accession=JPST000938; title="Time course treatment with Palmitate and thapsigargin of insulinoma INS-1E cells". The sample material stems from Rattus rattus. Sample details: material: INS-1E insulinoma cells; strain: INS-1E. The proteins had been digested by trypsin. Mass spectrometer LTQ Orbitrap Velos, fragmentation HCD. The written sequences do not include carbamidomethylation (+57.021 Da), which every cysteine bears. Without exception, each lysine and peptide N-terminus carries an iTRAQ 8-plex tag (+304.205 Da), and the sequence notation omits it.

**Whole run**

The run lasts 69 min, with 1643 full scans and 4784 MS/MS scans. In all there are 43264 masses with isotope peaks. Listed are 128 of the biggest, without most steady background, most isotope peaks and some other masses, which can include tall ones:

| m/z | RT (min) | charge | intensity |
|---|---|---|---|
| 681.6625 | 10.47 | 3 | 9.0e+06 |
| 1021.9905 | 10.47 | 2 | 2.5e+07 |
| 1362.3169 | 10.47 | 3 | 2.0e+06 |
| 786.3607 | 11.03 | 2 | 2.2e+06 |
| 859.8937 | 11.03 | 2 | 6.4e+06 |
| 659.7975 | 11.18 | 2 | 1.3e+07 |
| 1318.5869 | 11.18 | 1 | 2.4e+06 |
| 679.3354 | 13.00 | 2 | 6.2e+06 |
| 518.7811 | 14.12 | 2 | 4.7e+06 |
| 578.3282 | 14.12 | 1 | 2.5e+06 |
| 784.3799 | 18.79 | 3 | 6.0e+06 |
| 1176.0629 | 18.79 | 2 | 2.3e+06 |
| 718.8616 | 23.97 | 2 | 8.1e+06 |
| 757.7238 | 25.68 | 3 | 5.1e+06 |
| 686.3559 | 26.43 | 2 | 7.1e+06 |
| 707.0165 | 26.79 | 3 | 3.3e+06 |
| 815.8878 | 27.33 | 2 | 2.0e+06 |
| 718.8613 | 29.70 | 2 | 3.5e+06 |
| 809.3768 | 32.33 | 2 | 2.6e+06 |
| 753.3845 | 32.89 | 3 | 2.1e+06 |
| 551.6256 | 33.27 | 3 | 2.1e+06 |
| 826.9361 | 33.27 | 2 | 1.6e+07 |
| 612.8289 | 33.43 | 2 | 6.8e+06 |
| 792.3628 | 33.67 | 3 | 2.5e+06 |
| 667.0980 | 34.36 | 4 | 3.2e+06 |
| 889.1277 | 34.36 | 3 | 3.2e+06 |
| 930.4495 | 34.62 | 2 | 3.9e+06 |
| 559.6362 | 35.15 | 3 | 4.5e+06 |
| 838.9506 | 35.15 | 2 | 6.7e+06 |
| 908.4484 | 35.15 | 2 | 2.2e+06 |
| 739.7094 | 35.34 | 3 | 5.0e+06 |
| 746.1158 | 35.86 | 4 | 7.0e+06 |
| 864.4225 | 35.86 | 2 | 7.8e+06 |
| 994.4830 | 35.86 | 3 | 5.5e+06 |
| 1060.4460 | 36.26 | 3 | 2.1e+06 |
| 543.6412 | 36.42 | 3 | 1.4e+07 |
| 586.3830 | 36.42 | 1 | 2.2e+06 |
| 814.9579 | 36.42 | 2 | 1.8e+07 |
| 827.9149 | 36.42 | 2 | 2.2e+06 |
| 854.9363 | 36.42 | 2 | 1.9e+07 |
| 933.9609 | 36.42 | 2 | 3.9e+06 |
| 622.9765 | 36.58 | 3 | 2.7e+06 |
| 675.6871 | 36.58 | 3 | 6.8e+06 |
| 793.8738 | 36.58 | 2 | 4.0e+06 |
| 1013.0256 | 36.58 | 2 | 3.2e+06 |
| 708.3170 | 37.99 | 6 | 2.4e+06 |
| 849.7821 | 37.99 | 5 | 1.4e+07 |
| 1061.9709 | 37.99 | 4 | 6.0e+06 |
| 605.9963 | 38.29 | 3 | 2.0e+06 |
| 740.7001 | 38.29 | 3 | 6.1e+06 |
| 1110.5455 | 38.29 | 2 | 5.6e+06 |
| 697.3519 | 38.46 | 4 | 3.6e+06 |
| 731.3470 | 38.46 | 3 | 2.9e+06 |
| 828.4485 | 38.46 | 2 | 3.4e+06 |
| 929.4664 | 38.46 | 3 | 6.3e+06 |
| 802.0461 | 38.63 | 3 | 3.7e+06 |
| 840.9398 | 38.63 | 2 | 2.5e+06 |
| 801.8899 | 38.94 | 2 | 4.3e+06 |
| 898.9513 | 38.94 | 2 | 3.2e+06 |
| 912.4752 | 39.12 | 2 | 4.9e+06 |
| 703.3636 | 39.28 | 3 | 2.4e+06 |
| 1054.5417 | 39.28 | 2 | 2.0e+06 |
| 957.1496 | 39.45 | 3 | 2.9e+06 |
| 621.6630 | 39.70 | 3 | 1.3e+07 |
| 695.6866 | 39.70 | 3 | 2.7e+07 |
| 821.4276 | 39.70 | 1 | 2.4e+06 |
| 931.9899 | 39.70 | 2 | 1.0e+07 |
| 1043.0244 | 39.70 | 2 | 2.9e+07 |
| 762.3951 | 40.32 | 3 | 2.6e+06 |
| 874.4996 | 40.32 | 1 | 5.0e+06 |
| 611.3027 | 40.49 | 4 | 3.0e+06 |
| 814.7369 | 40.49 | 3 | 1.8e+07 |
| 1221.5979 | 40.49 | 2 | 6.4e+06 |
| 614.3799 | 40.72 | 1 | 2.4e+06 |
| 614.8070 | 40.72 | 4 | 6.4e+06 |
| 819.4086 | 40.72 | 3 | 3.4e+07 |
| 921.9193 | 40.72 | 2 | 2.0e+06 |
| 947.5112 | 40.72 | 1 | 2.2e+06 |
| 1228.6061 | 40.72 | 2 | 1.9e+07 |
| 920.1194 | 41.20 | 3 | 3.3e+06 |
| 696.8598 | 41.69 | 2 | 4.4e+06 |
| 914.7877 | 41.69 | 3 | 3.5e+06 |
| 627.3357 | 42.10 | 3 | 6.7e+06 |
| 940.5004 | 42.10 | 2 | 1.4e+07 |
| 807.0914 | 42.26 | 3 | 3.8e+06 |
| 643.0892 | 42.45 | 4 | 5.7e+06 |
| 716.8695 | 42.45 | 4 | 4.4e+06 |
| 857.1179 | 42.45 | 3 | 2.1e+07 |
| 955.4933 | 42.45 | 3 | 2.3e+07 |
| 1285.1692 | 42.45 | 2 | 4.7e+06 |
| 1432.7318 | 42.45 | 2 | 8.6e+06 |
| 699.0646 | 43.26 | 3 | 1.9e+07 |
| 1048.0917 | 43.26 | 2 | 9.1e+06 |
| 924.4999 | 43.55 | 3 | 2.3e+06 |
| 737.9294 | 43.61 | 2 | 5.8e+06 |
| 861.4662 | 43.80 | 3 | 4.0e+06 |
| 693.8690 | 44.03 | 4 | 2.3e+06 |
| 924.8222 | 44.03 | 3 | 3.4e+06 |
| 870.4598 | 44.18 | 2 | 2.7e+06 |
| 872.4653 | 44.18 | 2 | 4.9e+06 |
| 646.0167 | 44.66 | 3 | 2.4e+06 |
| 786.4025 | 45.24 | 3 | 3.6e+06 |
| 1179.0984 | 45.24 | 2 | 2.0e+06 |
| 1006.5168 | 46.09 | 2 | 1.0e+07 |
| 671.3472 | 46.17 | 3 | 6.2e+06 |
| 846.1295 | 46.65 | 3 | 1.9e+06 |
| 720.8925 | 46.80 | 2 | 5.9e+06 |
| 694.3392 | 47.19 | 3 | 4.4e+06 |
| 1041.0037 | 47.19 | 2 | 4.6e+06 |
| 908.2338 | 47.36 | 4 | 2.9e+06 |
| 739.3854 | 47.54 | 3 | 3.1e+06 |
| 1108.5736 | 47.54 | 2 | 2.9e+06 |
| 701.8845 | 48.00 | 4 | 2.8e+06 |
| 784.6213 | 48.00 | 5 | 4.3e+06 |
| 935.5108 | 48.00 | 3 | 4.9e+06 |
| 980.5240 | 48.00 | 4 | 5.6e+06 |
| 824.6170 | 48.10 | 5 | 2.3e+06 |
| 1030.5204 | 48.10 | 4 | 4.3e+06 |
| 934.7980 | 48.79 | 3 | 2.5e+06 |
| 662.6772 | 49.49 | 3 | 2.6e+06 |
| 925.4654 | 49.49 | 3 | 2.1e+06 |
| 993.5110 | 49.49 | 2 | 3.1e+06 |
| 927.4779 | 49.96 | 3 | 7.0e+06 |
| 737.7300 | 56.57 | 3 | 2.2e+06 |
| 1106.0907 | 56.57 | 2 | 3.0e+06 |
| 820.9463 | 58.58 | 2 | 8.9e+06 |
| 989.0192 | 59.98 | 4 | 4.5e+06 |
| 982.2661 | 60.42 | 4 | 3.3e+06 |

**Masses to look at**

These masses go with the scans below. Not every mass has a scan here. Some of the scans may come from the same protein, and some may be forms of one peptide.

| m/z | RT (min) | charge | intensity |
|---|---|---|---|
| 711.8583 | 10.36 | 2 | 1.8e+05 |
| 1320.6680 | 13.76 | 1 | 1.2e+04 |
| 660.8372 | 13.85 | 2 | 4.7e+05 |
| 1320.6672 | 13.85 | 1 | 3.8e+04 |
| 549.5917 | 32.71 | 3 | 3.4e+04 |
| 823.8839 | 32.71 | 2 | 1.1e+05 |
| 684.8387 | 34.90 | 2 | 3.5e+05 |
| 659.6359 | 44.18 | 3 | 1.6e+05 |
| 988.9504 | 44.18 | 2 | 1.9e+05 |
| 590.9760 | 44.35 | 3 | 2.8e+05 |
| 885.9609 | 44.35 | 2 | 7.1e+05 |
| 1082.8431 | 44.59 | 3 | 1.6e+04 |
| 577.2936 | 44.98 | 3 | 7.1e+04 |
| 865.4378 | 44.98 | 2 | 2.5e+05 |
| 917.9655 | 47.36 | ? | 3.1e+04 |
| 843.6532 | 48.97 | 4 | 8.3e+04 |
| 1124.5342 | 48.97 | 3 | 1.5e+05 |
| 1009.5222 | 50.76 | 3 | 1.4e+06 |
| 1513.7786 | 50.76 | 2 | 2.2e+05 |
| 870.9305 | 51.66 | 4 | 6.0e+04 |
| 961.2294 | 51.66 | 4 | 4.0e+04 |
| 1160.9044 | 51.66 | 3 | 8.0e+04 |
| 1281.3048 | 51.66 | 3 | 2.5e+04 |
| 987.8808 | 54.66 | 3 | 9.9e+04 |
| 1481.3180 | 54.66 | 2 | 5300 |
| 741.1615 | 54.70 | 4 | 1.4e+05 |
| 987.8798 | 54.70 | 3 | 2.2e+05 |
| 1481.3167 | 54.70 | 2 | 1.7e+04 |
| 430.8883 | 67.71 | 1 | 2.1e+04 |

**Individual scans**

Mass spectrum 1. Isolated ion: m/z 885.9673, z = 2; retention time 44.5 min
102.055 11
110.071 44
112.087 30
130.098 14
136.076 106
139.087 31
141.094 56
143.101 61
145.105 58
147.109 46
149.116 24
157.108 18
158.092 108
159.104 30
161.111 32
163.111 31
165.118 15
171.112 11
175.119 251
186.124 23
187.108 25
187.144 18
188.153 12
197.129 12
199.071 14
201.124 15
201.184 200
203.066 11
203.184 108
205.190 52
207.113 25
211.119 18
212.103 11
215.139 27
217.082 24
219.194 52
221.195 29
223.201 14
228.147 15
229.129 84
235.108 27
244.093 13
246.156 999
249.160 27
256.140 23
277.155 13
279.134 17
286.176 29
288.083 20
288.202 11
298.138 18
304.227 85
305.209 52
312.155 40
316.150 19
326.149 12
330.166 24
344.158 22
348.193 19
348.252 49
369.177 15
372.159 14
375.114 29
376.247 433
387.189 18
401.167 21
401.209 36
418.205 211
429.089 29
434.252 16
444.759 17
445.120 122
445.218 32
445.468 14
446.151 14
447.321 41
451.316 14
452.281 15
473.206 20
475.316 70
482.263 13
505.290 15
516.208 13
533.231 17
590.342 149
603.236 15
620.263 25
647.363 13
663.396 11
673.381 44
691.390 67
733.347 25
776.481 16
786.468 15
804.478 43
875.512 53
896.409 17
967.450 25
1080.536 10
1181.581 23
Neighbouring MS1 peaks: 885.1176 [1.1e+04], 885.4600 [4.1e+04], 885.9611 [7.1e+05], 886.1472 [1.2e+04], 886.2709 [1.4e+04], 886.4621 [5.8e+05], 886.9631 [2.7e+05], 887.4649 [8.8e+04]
Potential peptides:
* AVDTLAYLSDGDAR	very likely
Protein: ATPase WRNIP1 (Wrnip1, Q8CG07, Rattus norvegicus)
Peak labels: 175.12 y1 | 246.16 y2 | 418.21 y4 | 533.23 y5 | 620.26 y6 | 733.35 y7 | 896.41 y8 | 967.45 y9 | 1080.54 y10 | 1181.58 y11 | 376.25 b1 | 475.32 b2 | 590.34 b3 | 691.39 b4 | 804.48 b5 | 875.51 b6 | 157.11 y1-H2O | 158.09 y1-NH3 | 228.15 y2-H2O | 229.13 y2-NH3 | 344.16 y3-NH3 | 516.21 y5-NH3 | 603.24 y6-NH3 | 673.38 b4-H2O | 786.47 b5-H2O | 348.25 a1 | 447.32 a2 | 663.40 a4 | 776.48 a5 | 187.14 int. TL-CO | 197.13 int. TL-H2O | 199.07 int. DT-H2O | 201.12 int. LS | 203.07 int. SD | 207.11 int. AY-CO | 215.14 int. TL | 217.08 int. DT | 235.11 int. AY | 244.09 int. GDA | 249.16 int. YL-CO | 277.16 int. YL | 286.18 int. TLA | 288.08 int. DGD | 298.14 int. VDT-H2O | 312.16 int. DTL-H2O | 316.15 int. VDT | 330.17 int. DTL | 348.19 int. LAY | 375.11 int. SDGD | 401.21 int. DTLA | 112.09 immonium R-NH3 | 136.08 immonium Y | 305.21 intact tag

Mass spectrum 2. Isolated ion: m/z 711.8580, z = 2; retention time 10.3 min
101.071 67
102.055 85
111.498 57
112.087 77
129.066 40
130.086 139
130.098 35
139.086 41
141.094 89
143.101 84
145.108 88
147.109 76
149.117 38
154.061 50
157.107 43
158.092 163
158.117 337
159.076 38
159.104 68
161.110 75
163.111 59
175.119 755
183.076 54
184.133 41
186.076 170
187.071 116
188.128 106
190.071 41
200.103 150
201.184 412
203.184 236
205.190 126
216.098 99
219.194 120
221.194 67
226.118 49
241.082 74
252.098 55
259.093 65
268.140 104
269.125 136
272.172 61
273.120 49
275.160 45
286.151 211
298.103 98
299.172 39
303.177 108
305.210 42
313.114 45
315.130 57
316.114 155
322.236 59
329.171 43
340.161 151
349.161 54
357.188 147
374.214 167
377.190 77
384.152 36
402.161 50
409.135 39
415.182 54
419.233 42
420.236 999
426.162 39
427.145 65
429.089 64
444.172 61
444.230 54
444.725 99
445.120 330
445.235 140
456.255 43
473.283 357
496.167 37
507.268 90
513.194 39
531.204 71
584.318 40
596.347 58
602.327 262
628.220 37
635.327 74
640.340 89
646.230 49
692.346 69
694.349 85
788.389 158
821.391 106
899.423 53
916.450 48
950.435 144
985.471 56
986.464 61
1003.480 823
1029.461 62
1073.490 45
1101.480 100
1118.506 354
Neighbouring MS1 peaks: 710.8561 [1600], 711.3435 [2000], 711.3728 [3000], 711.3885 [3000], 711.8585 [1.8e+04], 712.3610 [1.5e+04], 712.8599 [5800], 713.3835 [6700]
Potential peptides:
* N[Deamidated]SQGEEVAQR	near certain
Protein: Lamin-B1 (Lmnb1, P70615, Rattus norvegicus)
Peak labels: 175.12 y1 | 303.18 y2 | 374.21 y3 | 473.28 y4 | 602.33 y5 | 788.39 y7 | 916.45 y8 | 1003.48 y9 | 420.24 b1 | 507.27 b2 | 635.33 b3 | 692.35 b4 | 821.39 b5 | 950.44 b6 | 157.11 y1-H2O | 158.09 y1-NH3 | 286.15 y2-NH3 | 357.19 y3-NH3 | 456.26 y4-NH3 | 584.32 y5-H2O | 899.42 y8-NH3 | 985.47 y9-H2O | 986.46 y9-NH3 | 159.08 int. GE-CO | 187.07 int. GE | 200.10 int. AQ | 216.10 int. SQ | 241.08 int. EE-H2O | 259.09 int. EE | 273.12 int. SQG | 298.10 int. GEE-H2O | 299.17 int. VAQ | 315.13 int. QGE | 316.11 int. GEE | 402.16 int. SQGE | 415.18 int. GEEV | 444.17 int. QGEE | 101.07 immonium Q | 102.06 immonium E | 112.09 immonium R-NH3 | 305.21 intact tag

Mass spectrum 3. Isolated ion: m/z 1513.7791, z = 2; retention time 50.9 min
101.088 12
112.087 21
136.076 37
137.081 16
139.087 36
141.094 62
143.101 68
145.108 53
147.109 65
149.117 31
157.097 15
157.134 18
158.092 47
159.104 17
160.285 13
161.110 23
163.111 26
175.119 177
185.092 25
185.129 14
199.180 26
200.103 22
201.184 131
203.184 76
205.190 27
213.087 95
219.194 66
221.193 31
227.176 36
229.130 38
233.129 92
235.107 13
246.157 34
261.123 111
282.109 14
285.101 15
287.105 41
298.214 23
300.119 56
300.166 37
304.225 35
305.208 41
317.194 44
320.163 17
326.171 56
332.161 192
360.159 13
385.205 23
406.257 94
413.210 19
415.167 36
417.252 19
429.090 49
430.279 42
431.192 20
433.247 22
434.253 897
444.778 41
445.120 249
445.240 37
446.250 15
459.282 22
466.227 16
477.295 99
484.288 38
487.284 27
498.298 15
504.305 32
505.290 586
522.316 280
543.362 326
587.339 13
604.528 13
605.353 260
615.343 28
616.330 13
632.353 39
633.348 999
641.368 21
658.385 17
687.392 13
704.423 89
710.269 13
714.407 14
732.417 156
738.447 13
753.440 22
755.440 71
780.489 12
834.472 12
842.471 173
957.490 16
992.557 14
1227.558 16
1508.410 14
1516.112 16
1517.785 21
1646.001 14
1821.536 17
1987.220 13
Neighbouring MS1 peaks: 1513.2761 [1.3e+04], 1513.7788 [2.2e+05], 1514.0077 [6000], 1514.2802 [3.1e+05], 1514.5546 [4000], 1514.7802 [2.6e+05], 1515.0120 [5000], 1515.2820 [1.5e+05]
Potential peptides:
* EAQVPYALQTFAIGM[Oxidation]EDSPDLLAAR	near certain
Protein: Asparagine synthetase [glutamine-hydrolyzing] (Asns, P49088, Rattus norvegicus)
Peak labels: 175.12 y1 | 246.16 y2 | 317.19 y3 | 430.28 y4 | 543.36 y5 | 658.39 y6 | 755.44 y7 | 842.47 y8 | 957.49 y9 | 434.25 b1 | 505.29 b2 | 633.35 b3 | 732.42 b4 | 158.09 y1-NH3 | 229.13 y2-NH3 | 300.17 y3-NH3 | 641.37 y6-NH3 | 487.28 b2-H2O | 615.34 b3-H2O | 616.33 b3-NH3 | 714.41 b4-H2O | 406.26 a1 | 477.30 a2 | 605.35 a3 | 704.42 a4 | 157.10 int. SP-CO | 157.13 int. AL-CO | 185.09 int. SP | 185.13 int. AL | 199.18 int. LL-CO | 200.10 int. AQ | 213.09 int. PD | 227.18 int. LL | 233.13 int. PY-CO | 235.11 int. YA | 261.12 int. PY | 282.11 int. DSP-H2O | 298.21 int. LLA | 300.12 int. DSP | 320.16 int. TFA | 326.17 int. PDL | 332.16 int. PYA | 433.25 int. TFAI | 445.24 int. PYAL | 112.09 immonium R-NH3 | 136.08 immonium Y | 305.21 intact tag | 446.25 int. PYAL 13C

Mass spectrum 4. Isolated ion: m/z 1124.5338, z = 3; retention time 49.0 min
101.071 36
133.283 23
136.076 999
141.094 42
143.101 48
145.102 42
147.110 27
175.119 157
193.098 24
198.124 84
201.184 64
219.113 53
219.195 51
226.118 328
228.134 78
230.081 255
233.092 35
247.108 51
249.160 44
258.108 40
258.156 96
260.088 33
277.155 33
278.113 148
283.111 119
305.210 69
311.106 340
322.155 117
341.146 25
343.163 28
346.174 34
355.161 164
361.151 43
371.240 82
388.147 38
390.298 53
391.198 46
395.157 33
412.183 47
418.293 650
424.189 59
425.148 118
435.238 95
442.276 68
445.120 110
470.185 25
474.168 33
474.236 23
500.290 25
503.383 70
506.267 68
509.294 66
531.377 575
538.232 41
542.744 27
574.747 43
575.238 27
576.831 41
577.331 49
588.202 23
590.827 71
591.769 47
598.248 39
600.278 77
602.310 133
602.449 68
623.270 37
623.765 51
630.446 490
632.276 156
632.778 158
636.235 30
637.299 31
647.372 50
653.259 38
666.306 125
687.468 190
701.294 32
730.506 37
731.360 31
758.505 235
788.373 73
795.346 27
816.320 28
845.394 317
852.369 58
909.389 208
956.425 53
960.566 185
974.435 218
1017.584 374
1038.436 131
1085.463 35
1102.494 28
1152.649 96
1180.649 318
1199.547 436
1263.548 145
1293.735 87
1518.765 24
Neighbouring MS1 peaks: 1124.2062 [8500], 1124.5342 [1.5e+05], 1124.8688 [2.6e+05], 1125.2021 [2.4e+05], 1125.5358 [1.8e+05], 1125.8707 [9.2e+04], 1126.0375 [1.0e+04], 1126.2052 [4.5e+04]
Potential peptides:
* LLVGASDGYLYM[Oxidation]YNLDPQEGGECALM[Oxidation]R	near certain
Protein: WD repeat domain phosphoinositide-interacting protein 2 (Wipi2, Q6AY57, Rattus norvegicus)
Peak labels: 175.12 y1 | 322.16 y2 | 435.24 y3 | 666.31 y5 | 795.35 y6 | 852.37 y7 | 909.39 y8 | 1038.44 y9 | 1263.55 y11 | 632.28 y11++ | 418.29 b1 | 531.38 b2 | 630.45 b3 | 687.47 b4 | 758.51 b5 | 960.57 b7 | 1017.58 b8 | 1180.65 b9 | 1293.74 b10 | 258.16 y2-CH4SO | 371.24 y3-CH4SO | 442.28 y4-CH4SO | 602.31 y5-CH4SO | 731.36 y6-CH4SO | 788.37 y7-CH4SO | 845.39 y8-CH4SO | 974.44 y9-CH4SO | 1102.49 y10-CH4SO | 574.75 y10-H2O++ | 575.24 y10-NH3++ | 1199.55 y11-CH4SO | 600.28 y11-CH4SO++ | 623.27 y11-H2O++ | 623.77 y11-NH3++ | 390.30 a1 | 503.38 a2 | 602.45 a3 | 730.51 a5 | 1152.65 a9 | 198.12 int. PQ-CO | 226.12 int. PQ | 228.13 int. NL | 249.16 int. YL-CO | 258.11 int. QE | 260.09 int. SDG | 277.16 int. YL | 278.11 int. YN | 283.11 int. YM[Oxidation]-CO | 311.11 int. YM[Oxidation] | 341.15 int. DPQ | 343.16 int. NLD | 355.16 int. PQE | 391.20 int. YNL | 412.18 int. PQEG | 424.19 int. LYM[Oxidation] | 425.15 int. M[Oxidation]YN | 470.19 int. DPQE | 474.17 int. YM[Oxidation]Y | 538.23 int. M[Oxidation]YNL | 598.25 int. PQEGGE | 101.07 immonium Q | 136.08 immonium Y | 305.21 intact tag | 632.78 y11++ 13C

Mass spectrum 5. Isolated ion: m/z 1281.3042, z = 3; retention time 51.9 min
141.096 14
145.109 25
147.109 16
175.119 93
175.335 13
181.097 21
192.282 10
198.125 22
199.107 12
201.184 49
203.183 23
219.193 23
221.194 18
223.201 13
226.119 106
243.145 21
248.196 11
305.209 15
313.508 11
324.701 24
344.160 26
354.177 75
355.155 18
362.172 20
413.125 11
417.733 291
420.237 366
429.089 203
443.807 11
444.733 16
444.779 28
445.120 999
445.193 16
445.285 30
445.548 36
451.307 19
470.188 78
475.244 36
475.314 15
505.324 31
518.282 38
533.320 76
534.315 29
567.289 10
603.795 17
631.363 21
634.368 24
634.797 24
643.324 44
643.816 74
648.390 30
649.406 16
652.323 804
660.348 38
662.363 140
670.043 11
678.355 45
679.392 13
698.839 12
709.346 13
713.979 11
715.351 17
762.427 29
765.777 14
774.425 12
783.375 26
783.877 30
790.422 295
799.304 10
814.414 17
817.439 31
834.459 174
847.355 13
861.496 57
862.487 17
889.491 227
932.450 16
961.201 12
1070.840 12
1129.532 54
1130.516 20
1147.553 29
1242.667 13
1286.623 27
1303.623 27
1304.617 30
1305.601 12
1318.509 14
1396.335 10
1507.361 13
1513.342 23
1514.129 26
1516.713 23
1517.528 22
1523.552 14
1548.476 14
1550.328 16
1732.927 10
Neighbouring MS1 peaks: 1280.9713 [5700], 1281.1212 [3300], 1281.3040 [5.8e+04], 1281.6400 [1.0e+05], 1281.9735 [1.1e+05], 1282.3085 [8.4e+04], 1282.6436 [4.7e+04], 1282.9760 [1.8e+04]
Potential peptides:
* DIEQVPQQPTYVQALFDFDPQEDGELGFRR	very likely
Protein: Growth factor receptor-bound protein 2 (Grb2, P62994, Rattus norvegicus)
Peak labels: 175.12 y1 | 648.39 y5 | 324.70 y5++ | 834.46 y7 | 417.73 y7++ | 475.24 y8++ | 603.80 y10++ | 1303.62 y11 | 652.32 y11++ | 783.38 y13++ | 420.24 b1 | 533.32 b2 | 662.36 b3 | 790.42 b4 | 889.49 b5 | 1242.67 b8 | 518.28 y4-NH3 | 631.36 y5-NH3 | 817.44 y7-NH3 | 932.45 y8-NH3 | 1286.62 y11-NH3 | 643.32 y11-H2O++ | 643.82 y11-NH3++ | 505.32 a2 | 634.37 a3 | 762.43 a4 | 861.50 a5 | 181.10 int. PT-H2O | 198.13 int. PQ-CO | 199.11 int. PT | 226.12 int. PQ | 344.16 int. PTY-H2O | 354.18 int. PQQ | 355.16 int. PQE | 362.17 int. PTY | 470.19 int. DPQE | 305.21 intact tag | 534.32 b2 13C | 783.88 y13++ 13C | 862.49 a5 13C | 1304.62 y11 13C | 1305.60 y11 13C2

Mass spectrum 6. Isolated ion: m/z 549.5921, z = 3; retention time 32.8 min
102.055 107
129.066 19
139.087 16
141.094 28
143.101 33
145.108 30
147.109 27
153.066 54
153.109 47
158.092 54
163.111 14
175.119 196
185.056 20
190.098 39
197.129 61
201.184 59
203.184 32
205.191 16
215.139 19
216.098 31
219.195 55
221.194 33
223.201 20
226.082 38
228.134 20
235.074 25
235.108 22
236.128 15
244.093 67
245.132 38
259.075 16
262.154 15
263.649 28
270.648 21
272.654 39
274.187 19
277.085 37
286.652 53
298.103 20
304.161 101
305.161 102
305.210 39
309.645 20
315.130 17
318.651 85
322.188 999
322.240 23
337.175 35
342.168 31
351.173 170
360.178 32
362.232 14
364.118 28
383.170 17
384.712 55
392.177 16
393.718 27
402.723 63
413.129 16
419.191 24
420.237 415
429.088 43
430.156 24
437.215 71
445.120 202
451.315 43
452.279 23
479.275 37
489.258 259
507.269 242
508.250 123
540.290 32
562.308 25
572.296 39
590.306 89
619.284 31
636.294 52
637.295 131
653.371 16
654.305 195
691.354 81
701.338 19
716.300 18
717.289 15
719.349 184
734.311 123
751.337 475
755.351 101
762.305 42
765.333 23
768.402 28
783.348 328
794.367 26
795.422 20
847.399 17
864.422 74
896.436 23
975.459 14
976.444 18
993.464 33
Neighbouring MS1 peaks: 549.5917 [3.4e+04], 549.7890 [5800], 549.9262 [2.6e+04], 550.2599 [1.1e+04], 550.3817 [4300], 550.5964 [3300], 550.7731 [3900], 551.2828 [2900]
Potential peptides:
* DSM[Oxidation]EINEADFR	near certain
Protein: ARFGEF family member 3 (Arfgef3, A0A8I5ZMK5, Rattus norvegicus)
Peak labels: 175.12 y1 | 322.19 y2 | 437.22 y3 | 508.25 y4 | 637.30 y5 | 751.34 y6 | 864.42 y7 | 993.46 y8 | 420.24 b1 | 507.27 b2 | 654.31 b3 | 783.35 b4 | 896.44 b5 | 158.09 y1-NH3 | 305.16 y2-NH3 | 619.28 y5-H2O | 734.31 y6-NH3 | 847.40 y7-NH3 | 975.46 y8-H2O | 976.44 y8-NH3 | 489.26 b2-H2O | 590.31 b3-CH4SO | 636.29 b3-H2O | 719.35 b4-CH4SO | 765.33 b4-H2O | 479.28 a2 | 755.35 a4 | 216.10 int. NE-CO | 226.08 int. NE-H2O | 228.13 int. IN | 235.07 int. SM[Oxidation] | 244.09 int. NE | 259.08 int. M[Oxidation]E-H2O | 277.09 int. M[Oxidation]E | 315.13 int. NEA | 364.12 int. SM[Oxidation]E | 430.16 int. NEAD | 102.06 immonium E | 305.21 intact tag

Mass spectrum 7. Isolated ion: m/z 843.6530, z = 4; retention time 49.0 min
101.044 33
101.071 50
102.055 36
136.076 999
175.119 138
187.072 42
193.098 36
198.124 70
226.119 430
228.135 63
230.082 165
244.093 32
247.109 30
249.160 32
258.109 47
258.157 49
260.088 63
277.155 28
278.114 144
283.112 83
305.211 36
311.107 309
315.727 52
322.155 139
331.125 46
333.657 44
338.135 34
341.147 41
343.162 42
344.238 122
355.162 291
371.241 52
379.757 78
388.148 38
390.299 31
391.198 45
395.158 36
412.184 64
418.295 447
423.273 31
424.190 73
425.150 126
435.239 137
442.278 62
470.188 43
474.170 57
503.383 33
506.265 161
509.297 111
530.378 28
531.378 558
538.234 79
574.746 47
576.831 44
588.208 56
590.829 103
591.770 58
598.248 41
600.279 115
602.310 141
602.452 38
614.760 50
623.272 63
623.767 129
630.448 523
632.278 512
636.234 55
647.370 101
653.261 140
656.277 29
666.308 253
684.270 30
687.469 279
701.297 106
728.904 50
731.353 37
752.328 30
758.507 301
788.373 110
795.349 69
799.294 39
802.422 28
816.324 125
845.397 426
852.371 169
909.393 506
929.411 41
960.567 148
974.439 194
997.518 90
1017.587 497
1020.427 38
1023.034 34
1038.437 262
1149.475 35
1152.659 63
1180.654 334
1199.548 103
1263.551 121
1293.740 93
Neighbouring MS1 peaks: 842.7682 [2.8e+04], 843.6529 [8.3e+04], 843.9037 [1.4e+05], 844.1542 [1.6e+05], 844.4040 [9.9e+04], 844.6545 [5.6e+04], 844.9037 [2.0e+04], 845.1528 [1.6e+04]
Same neutral mass as scan 4, in a different charge state and at about the same time. The peaks in common include that scan's y3, y5, y6, y7, y8, y9, y11 and y11++.
Potential peptides:
* LLVGASDGYLYM[Oxidation]YNLDPQEGGECALM[Oxidation]R	near certain
Protein: WD repeat domain phosphoinositide-interacting protein 2 (Wipi2, Q6AY57, Rattus norvegicus)
Peak labels: 175.12 y1 | 322.16 y2 | 435.24 y3 | 666.31 y5 | 333.66 y5++ | 795.35 y6 | 852.37 y7 | 909.39 y8 | 1038.44 y9 | 1263.55 y11 | 632.28 y11++ | 418.30 b1 | 531.38 b2 | 630.45 b3 | 687.47 b4 | 758.51 b5 | 960.57 b7 | 1017.59 b8 | 1180.65 b9 | 1293.74 b10 | 258.16 y2-CH4SO | 371.24 y3-CH4SO | 442.28 y4-CH4SO | 602.31 y5-CH4SO | 731.35 y6-CH4SO | 788.37 y7-CH4SO | 845.40 y8-CH4SO | 974.44 y9-CH4SO | 1020.43 y9-H2O | 1149.48 y10-NH3 | 574.75 y10-H2O++ | 1199.55 y11-CH4SO | 600.28 y11-CH4SO++ | 623.27 y11-H2O++ | 623.77 y11-NH3++ | 390.30 a1 | 503.38 a2 | 602.45 a3 | 1152.66 a9 | 187.07 int. EG | 198.12 int. PQ-CO | 226.12 int. PQ | 228.14 int. NL | 244.09 int. EGG | 249.16 int. YL-CO | 258.11 int. QE | 260.09 int. SDG | 277.16 int. YL | 278.11 int. YN | 283.11 int. YM[Oxidation]-CO | 311.11 int. YM[Oxidation] | 331.13 int. GASD | 341.15 int. DPQ | 343.16 int. NLD | 355.16 int. PQE | 391.20 int. YNL | 412.18 int. PQEG | 424.19 int. LYM[Oxidation] | 425.15 int. M[Oxidation]YN | 470.19 int. DPQE | 474.17 int. YM[Oxidation]Y | 538.23 int. M[Oxidation]YNL | 588.21 int. YM[Oxidation]YN | 598.25 int. PQEGGE | 101.07 immonium Q | 102.06 immonium E | 136.08 immonium Y | 305.21 intact tag

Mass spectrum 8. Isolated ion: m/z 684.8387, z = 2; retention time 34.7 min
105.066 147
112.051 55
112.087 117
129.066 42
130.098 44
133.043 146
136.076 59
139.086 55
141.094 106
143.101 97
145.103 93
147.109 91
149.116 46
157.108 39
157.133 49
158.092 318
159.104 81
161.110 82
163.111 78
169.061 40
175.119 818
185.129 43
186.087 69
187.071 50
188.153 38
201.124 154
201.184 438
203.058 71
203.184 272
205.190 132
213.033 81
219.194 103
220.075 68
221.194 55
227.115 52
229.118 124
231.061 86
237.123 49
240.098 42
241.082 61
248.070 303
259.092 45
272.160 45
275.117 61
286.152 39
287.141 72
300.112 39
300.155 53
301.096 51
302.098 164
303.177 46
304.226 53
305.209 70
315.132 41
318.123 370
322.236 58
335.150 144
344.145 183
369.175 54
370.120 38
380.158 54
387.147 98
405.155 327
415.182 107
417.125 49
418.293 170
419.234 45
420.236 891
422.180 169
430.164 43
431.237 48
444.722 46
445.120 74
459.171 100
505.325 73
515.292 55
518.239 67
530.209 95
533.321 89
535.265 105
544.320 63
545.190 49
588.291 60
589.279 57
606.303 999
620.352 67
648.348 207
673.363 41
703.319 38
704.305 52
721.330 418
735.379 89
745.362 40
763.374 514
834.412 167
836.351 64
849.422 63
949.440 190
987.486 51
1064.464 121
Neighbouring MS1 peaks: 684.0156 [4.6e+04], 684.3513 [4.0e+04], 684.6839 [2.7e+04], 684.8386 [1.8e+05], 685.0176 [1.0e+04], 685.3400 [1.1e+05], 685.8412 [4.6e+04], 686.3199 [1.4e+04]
Potential peptides:
* DLDDALSCR	near certain
Protein: DIS3-like exonuclease 2 (Dis3l2, A0A0G2K6W6, Rattus norvegicus)
Peak labels: 175.12 y1 | 335.15 y2 | 422.18 y3 | 535.27 y4 | 606.30 y5 | 721.33 y6 | 836.35 y7 | 949.44 y8 | 420.24 b1 | 533.32 b2 | 648.35 b3 | 763.37 b4 | 834.41 b5 | 157.11 y1-H2O | 158.09 y1-NH3 | 318.12 y2-NH3 | 405.16 y3-NH3 | 518.24 y4-NH3 | 588.29 y5-H2O | 589.28 y5-NH3 | 703.32 y6-H2O | 704.31 y6-NH3 | 745.36 b4-H2O | 505.33 a2 | 620.35 a3 | 735.38 a4 | 157.13 int. AL-CO | 185.13 int. AL | 187.07 int. DA | 201.12 int. LS | 220.08 int. SC-CO | 229.12 int. LD | 231.06 int. DD | 248.07 int. SC | 272.16 int. ALS | 300.16 int. DAL | 302.10 int. DDA | 344.15 int. LDD | 415.18 int. LDDA | 112.09 immonium R-NH3 | 133.04 immonium C(cam) | 305.21 intact tag

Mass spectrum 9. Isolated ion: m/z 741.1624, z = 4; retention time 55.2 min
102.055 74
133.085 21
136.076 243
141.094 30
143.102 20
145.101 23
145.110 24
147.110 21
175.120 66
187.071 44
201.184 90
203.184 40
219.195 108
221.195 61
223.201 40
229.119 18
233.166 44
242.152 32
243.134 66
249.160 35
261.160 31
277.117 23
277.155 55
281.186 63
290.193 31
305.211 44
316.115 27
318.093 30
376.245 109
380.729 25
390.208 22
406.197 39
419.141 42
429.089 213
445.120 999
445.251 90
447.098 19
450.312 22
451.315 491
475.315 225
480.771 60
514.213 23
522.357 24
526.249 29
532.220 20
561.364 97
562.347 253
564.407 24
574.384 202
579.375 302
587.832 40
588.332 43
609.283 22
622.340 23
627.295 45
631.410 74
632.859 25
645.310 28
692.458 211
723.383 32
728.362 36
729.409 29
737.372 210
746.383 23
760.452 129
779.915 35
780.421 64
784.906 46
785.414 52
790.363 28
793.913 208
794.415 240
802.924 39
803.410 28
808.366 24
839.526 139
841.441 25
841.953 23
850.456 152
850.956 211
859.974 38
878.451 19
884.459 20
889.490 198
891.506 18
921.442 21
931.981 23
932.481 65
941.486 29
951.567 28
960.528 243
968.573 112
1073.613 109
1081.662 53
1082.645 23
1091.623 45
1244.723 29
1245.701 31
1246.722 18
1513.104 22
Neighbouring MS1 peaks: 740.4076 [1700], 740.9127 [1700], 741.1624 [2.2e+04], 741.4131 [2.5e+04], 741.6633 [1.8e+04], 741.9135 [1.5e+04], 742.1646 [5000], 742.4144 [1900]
Potential peptides:
* AVVGEEALTSDDLLYLEFLQK	near certain
Protein: V-type proton ATPase subunit B, brain isoform (Atp6v1b2, P62815, Rattus norvegicus)
Peak labels: 451.32 y1 | 579.38 y2 | 290.19 y2++ | 692.46 y3 | 839.53 y4 | 968.57 y5 | 1081.66 y6 | 1244.72 y7 | 850.96 y11++ | 376.25 b1 | 475.32 b2 | 574.38 b3 | 631.41 b4 | 760.45 b5 | 889.49 b6 | 960.53 b7 | 1073.61 b8 | 561.36 y2-H2O | 562.35 y2-NH3 | 841.95 y11-H2O++ | 187.07 int. GE | 229.12 int. DL | 233.17 int. FL-CO | 242.15 int. LQ | 243.13 int. LE | 249.16 int. LY-CO | 261.16 int. FL | 277.12 int. EF | 277.16 int. LY | 316.12 int. GEE | 318.09 int. SDD | 406.20 int. YLE | 419.14 int. TSDD | 102.06 immonium E | 136.08 immonium Y | 305.21 intact tag

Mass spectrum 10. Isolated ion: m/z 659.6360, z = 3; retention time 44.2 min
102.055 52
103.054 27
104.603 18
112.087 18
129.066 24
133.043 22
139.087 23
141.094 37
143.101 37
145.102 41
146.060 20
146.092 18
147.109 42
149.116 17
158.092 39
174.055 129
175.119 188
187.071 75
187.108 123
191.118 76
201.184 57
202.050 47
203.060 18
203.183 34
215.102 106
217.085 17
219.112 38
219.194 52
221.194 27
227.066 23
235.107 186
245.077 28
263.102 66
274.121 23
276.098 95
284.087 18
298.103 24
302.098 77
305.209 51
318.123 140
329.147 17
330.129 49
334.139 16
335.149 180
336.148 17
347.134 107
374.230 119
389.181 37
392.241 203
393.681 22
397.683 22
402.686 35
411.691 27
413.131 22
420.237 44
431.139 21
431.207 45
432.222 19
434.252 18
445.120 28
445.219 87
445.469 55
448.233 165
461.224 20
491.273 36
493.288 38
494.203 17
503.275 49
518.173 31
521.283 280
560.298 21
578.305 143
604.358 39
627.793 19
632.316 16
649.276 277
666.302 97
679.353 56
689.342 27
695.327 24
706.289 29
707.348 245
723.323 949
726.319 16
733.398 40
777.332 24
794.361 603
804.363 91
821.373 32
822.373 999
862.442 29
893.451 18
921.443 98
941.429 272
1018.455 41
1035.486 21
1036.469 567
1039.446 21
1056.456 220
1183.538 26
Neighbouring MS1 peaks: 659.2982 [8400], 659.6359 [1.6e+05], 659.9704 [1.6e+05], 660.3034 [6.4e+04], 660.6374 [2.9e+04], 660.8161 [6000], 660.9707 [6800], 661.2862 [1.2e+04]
Potential peptides:
* SEGEDVDFAGW[Dioxidation]LCR	very likely
Protein: Dual specificity mitogen-activated protein kinase kinase 2 (Map2k2, P36506, Rattus norvegicus)
Peak labels: 175.12 y1 | 335.15 y2 | 448.23 y3 | 666.30 y4 | 723.32 y5 | 794.36 y6 | 397.68 y6++ | 941.43 y7 | 1056.46 y8 | 392.24 b1 | 521.28 b2 | 578.31 b3 | 707.35 b4 | 822.37 b5 | 921.44 b6 | 1036.47 b7 | 1183.54 b8 | 158.09 y1-NH3 | 318.12 y2-NH3 | 431.21 y3-NH3 | 649.28 y4-NH3 | 706.29 y5-NH3 | 777.33 y6-NH3 | 503.28 b2-H2O | 560.30 b3-H2O | 689.34 b4-H2O | 804.36 b5-H2O | 1018.46 b7-H2O | 493.29 a2 | 679.35 a4 | 893.45 a6 | 129.07 int. AG | 187.07 int. EG | 187.11 int. DV-CO | 191.12 int. FA-CO | 215.10 int. DV | 217.09 int. ED-CO | 219.11 int. FA | 227.07 int. ED-H2O | 235.11 int. DF-CO | 245.08 int. ED | 263.10 int. DF | 274.12 int. LC | 276.10 int. GW[Dioxidation] | 284.09 int. GED-H2O | 302.10 int. GED | 330.13 int. DVD | 334.14 int. DFA | 347.13 int. AGW[Dioxidation] | 389.18 int. GW[Dioxidation]L | 431.14 int. EGED | 494.20 int. FAGW[Dioxidation] | 102.06 immonium E | 112.09 immonium R-NH3 | 133.04 immonium C(cam) | 305.21 intact tag | 336.15 y2 13C

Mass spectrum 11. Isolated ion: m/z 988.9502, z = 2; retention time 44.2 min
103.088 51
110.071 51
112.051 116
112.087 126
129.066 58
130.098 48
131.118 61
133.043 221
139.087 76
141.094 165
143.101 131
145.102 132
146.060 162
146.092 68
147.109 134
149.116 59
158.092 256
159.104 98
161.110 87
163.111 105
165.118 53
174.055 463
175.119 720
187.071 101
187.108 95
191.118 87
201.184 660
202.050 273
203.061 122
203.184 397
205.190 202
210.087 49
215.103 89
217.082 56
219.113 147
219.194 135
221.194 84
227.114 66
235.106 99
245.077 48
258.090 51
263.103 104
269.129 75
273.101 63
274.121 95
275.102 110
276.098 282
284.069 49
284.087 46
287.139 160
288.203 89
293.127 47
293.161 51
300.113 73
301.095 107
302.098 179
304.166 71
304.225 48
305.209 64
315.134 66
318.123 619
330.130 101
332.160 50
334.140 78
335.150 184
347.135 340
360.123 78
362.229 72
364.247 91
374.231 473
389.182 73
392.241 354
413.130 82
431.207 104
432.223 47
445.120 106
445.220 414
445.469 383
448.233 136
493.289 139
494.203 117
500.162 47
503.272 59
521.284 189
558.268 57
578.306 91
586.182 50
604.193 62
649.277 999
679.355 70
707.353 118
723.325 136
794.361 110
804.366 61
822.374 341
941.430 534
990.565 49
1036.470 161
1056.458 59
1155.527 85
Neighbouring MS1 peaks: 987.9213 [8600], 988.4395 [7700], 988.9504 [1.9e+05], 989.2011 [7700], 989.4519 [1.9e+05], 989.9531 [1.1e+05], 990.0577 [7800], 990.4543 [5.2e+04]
Same neutral mass as scan 10, in a different charge state and at about the same time. Recurring here: scan 10's b7, y1, y2, y3, y5, y6, y7 and y8.
Potential peptides:
* SEGEDVDFAGW[Dioxidation]LCR	very likely
Protein: Dual specificity mitogen-activated protein kinase kinase 2 (Map2k2, P36506, Rattus norvegicus)
Peak labels: 175.12 y1 | 335.15 y2 | 448.23 y3 | 723.33 y5 | 794.36 y6 | 941.43 y7 | 1056.46 y8 | 1155.53 y9 | 392.24 b1 | 521.28 b2 | 578.31 b3 | 707.35 b4 | 822.37 b5 | 1036.47 b7 | 158.09 y1-NH3 | 318.12 y2-NH3 | 431.21 y3-NH3 | 649.28 y4-NH3 | 503.27 b2-H2O | 804.37 b5-H2O | 364.25 a1 | 493.29 a2 | 679.36 a4 | 284.09 int. GED-H2O | 302.10 int. GED | 330.13 int. DVD | 334.14 int. DFA | 347.14 int. AGW[Dioxidation] | 389.18 int. GW[Dioxidation]L | 494.20 int. FAGW[Dioxidation] | 112.09 immonium R-NH3 | 133.04 immonium C(cam) | 305.21 intact tag

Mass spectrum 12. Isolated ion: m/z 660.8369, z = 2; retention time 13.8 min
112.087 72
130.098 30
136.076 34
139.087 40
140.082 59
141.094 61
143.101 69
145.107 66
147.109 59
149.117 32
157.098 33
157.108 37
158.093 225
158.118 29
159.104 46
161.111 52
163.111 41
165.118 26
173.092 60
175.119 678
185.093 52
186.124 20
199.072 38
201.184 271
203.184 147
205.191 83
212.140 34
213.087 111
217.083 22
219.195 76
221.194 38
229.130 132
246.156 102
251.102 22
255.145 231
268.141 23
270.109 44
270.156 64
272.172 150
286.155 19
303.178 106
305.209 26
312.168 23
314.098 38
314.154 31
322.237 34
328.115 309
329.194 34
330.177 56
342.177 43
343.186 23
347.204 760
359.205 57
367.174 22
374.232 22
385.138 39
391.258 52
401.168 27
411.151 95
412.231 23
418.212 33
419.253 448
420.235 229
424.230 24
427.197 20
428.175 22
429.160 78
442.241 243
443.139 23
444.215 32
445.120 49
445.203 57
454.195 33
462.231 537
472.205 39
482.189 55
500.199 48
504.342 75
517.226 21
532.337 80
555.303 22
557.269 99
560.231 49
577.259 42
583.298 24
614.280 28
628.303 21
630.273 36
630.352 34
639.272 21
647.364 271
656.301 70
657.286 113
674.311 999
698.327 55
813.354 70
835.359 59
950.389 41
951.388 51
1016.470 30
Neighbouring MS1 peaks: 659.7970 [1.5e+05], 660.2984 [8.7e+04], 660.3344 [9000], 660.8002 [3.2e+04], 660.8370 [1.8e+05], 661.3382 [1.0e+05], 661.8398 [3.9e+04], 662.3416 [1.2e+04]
Potential peptides:
* NLDPDDTAR	near certain
Protein: SH3 and multiple ankyrin repeat domains protein 2 (Shank2, Q9QX74, Rattus norvegicus)
Peak labels: 175.12 y1 | 246.16 y2 | 347.20 y3 | 462.23 y4 | 577.26 y5 | 674.31 y6 | 419.25 b1 | 532.34 b2 | 647.36 b3 | 157.11 y1-H2O | 158.09 y1-NH3 | 229.13 y2-NH3 | 329.19 y3-H2O | 330.18 y3-NH3 | 444.22 y4-H2O | 445.20 y4-NH3 | 560.23 y5-NH3 | 656.30 y6-H2O | 657.29 y6-NH3 | 391.26 a1 | 504.34 a2 | 173.09 int. TA | 185.09 int. DP-CO | 199.07 int. DT-H2O | 213.09 int. DP | 217.08 int. DT | 328.12 int. DPD | 429.16 int. PDDT | 443.14 int. DPDD | 500.20 int. PDDTA | 112.09 immonium R-NH3 | 305.21 intact tag

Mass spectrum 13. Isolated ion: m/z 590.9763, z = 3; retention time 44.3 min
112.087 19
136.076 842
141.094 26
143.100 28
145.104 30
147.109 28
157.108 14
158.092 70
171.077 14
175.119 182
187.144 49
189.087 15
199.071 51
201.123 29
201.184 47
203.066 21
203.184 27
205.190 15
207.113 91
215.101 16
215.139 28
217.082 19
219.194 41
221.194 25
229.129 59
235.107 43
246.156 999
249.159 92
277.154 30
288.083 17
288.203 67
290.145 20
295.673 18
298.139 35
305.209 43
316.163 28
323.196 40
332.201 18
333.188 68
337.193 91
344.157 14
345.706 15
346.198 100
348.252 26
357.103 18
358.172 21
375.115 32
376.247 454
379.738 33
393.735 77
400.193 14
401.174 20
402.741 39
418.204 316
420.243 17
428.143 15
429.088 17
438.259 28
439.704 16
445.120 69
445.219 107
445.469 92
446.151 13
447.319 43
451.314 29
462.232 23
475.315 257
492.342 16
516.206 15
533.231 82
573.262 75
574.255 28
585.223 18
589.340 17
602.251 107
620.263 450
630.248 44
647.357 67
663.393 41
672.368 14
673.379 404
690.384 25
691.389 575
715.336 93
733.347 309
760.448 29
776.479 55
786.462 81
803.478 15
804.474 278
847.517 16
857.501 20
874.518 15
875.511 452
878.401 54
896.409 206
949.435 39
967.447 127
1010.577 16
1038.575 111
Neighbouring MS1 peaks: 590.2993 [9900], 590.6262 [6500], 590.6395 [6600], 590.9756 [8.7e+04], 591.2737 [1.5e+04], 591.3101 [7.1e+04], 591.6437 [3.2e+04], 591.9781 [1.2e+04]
The same neutral mass as scan 1, at another charge and at about the same time. Shared peaks include that scan's y1, y2, y4, y5, y6, y7, y8 and y9.
Potential peptides:
* AVDTLAYLSDGDAR	near certain
Protein: ATPase WRNIP1 (Wrnip1, Q8CG07, Rattus norvegicus)
Peak labels: 175.12 y1 | 246.16 y2 | 418.20 y4 | 533.23 y5 | 620.26 y6 | 733.35 y7 | 896.41 y8 | 967.45 y9 | 376.25 b1 | 475.32 b2 | 691.39 b4 | 804.47 b5 | 875.51 b6 | 1038.58 b7 | 157.11 y1-H2O | 158.09 y1-NH3 | 229.13 y2-NH3 | 344.16 y3-NH3 | 400.19 y4-H2O | 401.17 y4-NH3 | 516.21 y5-NH3 | 602.25 y6-H2O | 715.34 y7-H2O | 358.17 y7-H2O++ | 878.40 y8-H2O | 439.70 y8-H2O++ | 949.44 y9-H2O | 673.38 b4-H2O | 786.46 b5-H2O | 857.50 b6-H2O | 348.25 a1 | 447.32 a2 | 663.39 a4 | 776.48 a5 | 847.52 a6 | 1010.58 a7 | 187.14 int. TL-CO | 189.09 int. DT-CO | 199.07 int. DT-H2O | 201.12 int. LS | 203.07 int. SD | 207.11 int. AY-CO | 215.10 int. VD | 215.14 int. TL | 217.08 int. DT | 235.11 int. AY | 249.16 int. YL-CO | 277.15 int. YL | 288.08 int. DGD | 375.12 int. SDGD | 112.09 immonium R-NH3 | 136.08 immonium Y | 305.21 intact tag

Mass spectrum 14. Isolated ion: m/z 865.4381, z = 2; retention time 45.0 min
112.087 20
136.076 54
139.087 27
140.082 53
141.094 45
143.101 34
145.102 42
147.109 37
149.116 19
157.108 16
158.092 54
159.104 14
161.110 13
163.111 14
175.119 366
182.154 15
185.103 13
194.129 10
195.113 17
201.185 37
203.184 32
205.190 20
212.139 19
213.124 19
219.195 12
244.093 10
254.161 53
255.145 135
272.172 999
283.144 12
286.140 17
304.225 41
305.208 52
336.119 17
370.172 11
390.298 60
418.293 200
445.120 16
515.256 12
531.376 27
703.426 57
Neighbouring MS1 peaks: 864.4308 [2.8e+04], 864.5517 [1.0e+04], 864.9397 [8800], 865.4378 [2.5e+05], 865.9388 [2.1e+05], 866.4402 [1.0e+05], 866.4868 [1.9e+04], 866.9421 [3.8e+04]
Potential peptides:
* IIGDYFSDQDPR	near certain
Protein: Integrator complex subunit 4 (Ints4, A0ABK0LSN0, Rattus norvegicus)
Peak labels: 175.12 y1 | 272.17 y2 | 515.26 y4 | 418.29 b1 | 531.38 b2 | 703.43 b4 | 157.11 y1-H2O | 158.09 y1-NH3 | 254.16 y2-H2O | 255.15 y2-NH3 | 370.17 y3-NH3 | 390.30 a1 | 244.09 int. DQ | 286.14 int. IGD | 336.12 int. GDY | 112.09 immonium R-NH3 | 136.08 immonium Y | 305.21 intact tag

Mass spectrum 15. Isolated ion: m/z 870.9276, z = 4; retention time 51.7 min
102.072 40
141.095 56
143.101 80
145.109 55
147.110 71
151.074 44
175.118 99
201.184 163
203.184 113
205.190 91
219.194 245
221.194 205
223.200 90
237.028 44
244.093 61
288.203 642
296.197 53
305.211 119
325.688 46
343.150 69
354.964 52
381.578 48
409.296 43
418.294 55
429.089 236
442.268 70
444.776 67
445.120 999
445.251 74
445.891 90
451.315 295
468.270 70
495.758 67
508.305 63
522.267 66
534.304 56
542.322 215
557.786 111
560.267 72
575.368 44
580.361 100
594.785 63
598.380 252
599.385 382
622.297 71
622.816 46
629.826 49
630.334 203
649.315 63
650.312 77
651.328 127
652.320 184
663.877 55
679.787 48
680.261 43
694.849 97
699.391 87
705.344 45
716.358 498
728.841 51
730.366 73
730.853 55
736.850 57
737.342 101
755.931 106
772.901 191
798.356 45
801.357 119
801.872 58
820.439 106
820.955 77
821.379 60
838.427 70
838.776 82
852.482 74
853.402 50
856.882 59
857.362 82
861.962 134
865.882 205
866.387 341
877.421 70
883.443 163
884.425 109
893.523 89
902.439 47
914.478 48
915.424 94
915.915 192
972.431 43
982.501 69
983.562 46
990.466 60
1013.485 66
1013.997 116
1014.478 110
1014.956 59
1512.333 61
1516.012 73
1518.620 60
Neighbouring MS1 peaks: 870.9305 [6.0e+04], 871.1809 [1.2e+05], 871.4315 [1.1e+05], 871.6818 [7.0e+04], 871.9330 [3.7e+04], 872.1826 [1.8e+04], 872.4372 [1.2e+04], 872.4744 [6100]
Potential peptides:
* HTLEEEAENDEEVLTVQDLVDFSPVYR	very likely
Protein: Exocyst complex component 6 (Exoc6, O54923, Rattus norvegicus)
Peak labels: 175.12 y1 | 534.30 y4 | 883.44 y7 | 982.50 y8 | 442.27 b1 | 914.48 b5 | 522.27 b6++ | 557.79 b7++ | 622.30 b8++ | 736.85 b10++ | 801.36 b11++ | 865.88 b12++ | 915.42 b13++ | 866.39 y7-NH3 | 856.88 b12-H2O++ | 857.36 b12-NH3++ | 1013.49 b15-H2O++ | 1014.00 b15-NH3++ | 305.21 intact tag | 737.34 b10++ 13C | 801.87 b11++ 13C | 915.92 b13++ 13C

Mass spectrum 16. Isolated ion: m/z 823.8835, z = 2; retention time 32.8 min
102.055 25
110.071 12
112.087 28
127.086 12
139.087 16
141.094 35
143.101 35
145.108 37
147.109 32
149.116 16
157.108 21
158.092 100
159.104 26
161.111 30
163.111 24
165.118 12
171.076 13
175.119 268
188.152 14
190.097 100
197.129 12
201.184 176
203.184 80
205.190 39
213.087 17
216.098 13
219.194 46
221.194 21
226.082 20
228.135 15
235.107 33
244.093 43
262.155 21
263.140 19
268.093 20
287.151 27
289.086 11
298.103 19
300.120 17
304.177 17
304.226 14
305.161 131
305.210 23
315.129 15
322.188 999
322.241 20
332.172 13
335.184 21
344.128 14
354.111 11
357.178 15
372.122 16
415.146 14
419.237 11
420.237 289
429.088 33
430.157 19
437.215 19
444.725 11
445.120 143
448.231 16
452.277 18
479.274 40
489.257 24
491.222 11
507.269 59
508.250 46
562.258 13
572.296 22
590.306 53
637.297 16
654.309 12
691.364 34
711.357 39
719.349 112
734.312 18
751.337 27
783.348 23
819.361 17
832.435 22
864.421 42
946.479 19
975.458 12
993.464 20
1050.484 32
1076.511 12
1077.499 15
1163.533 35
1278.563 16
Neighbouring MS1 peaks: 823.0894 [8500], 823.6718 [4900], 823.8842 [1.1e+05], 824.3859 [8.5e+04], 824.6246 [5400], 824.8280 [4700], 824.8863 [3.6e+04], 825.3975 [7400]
The same neutral mass as scan 6, at another charge and at about the same time. The peaks in common include scan 6's y1, y2, y3, y4, y5, y6, y7 and y8.
Potential peptides:
* DSM[Oxidation]EINEADFR	near certain
Protein: ARFGEF family member 3 (Arfgef3, A0A8I5ZMK5, Rattus norvegicus)
Peak labels: 175.12 y1 | 322.19 y2 | 437.22 y3 | 508.25 y4 | 637.30 y5 | 751.34 y6 | 864.42 y7 | 993.46 y8 | 420.24 b1 | 507.27 b2 | 654.31 b3 | 783.35 b4 | 157.11 y1-H2O | 158.09 y1-NH3 | 304.18 y2-H2O | 305.16 y2-NH3 | 491.22 y4-NH3 | 734.31 y6-NH3 | 975.46 y8-H2O | 1076.51 y9-CH4SO | 1163.53 y10-CH4SO | 489.26 b2-H2O | 590.31 b3-CH4SO | 719.35 b4-CH4SO | 832.44 b5-CH4SO | 946.48 b6-CH4SO | 479.27 a2 | 216.10 int. NE-CO | 226.08 int. NE-H2O | 228.14 int. IN | 244.09 int. NE | 315.13 int. NEA | 357.18 int. EIN | 430.16 int. NEAD | 102.06 immonium E | 112.09 immonium R-NH3 | 305.21 intact tag | 1077.50 y9-CH4SO 13C

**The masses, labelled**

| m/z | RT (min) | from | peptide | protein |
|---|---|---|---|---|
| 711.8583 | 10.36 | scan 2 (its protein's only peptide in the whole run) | N[Deamidated]SQGEEVAQR | Lmnb1 (rests on one peptide) |
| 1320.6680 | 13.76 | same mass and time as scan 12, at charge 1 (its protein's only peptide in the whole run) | NLDPDDTAR | Shank2 (rests on one peptide) |
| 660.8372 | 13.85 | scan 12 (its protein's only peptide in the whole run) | NLDPDDTAR | Shank2 (rests on one peptide) |
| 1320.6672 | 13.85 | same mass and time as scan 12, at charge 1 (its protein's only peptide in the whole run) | NLDPDDTAR | Shank2 (rests on one peptide) |
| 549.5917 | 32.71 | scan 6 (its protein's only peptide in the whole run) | DSM[Oxidation]EINEADFR | Arfgef3 (rests on one peptide) |
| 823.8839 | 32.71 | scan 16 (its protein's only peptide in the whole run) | DSM[Oxidation]EINEADFR | Arfgef3 (rests on one peptide) |
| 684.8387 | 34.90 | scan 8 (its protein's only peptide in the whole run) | DLDDALSCR | Dis3l2 (rests on one peptide) |
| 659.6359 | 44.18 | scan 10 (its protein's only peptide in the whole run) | SEGEDVDFAGW[Dioxidation]LCR | Map2k2 (rests on one peptide) |
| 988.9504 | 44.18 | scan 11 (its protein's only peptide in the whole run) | SEGEDVDFAGW[Dioxidation]LCR | Map2k2 (rests on one peptide) |
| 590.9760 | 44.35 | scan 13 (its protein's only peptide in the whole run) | AVDTLAYLSDGDAR | Wrnip1 (rests on one peptide) |
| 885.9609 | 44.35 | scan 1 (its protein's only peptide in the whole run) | AVDTLAYLSDGDAR | Wrnip1 (rests on one peptide) |
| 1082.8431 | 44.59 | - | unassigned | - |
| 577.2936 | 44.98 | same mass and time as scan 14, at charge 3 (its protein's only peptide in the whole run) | IIGDYFSDQDPR | Ints4 (rests on one peptide) |
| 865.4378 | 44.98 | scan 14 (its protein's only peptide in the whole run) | IIGDYFSDQDPR | Ints4 (rests on one peptide) |
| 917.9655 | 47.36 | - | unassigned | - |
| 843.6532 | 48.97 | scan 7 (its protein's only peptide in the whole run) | LLVGASDGYLYM[Oxidation]YNLDPQEGGECALM[Oxidation]R | Wipi2 (rests on one peptide) |
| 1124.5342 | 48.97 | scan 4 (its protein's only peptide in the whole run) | LLVGASDGYLYM[Oxidation]YNLDPQEGGECALM[Oxidation]R | Wipi2 (rests on one peptide) |
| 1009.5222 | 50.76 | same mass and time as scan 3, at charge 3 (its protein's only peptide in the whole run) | EAQVPYALQTFAIGM[Oxidation]EDSPDLLAAR | Asns (rests on one peptide) |
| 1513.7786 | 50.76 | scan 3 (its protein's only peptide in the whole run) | EAQVPYALQTFAIGM[Oxidation]EDSPDLLAAR | Asns (rests on one peptide) |
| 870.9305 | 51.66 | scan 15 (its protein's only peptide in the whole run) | HTLEEEAENDEEVLTVQDLVDFSPVYR | Exoc6 (rests on one peptide) |
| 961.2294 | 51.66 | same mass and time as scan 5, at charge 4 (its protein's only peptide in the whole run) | DIEQVPQQPTYVQALFDFDPQEDGELGFRR | Grb2 (rests on one peptide) |
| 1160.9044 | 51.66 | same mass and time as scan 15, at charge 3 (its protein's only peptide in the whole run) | HTLEEEAENDEEVLTVQDLVDFSPVYR | Exoc6 (rests on one peptide) |
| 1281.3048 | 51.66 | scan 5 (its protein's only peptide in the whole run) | DIEQVPQQPTYVQALFDFDPQEDGELGFRR | Grb2 (rests on one peptide) |
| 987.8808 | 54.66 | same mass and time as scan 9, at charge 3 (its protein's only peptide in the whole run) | AVVGEEALTSDDLLYLEFLQK | Atp6v1b2 (rests on one peptide) |
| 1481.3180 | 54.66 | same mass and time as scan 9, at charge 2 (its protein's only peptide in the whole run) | AVVGEEALTSDDLLYLEFLQK | Atp6v1b2 (rests on one peptide) |
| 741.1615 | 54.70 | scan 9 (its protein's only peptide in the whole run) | AVVGEEALTSDDLLYLEFLQK | Atp6v1b2 (rests on one peptide) |
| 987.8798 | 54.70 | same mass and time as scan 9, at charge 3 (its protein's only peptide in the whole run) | AVVGEEALTSDDLLYLEFLQK | Atp6v1b2 (rests on one peptide) |
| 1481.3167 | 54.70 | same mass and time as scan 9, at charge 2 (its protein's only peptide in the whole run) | AVVGEEALTSDDLLYLEFLQK | Atp6v1b2 (rests on one peptide) |
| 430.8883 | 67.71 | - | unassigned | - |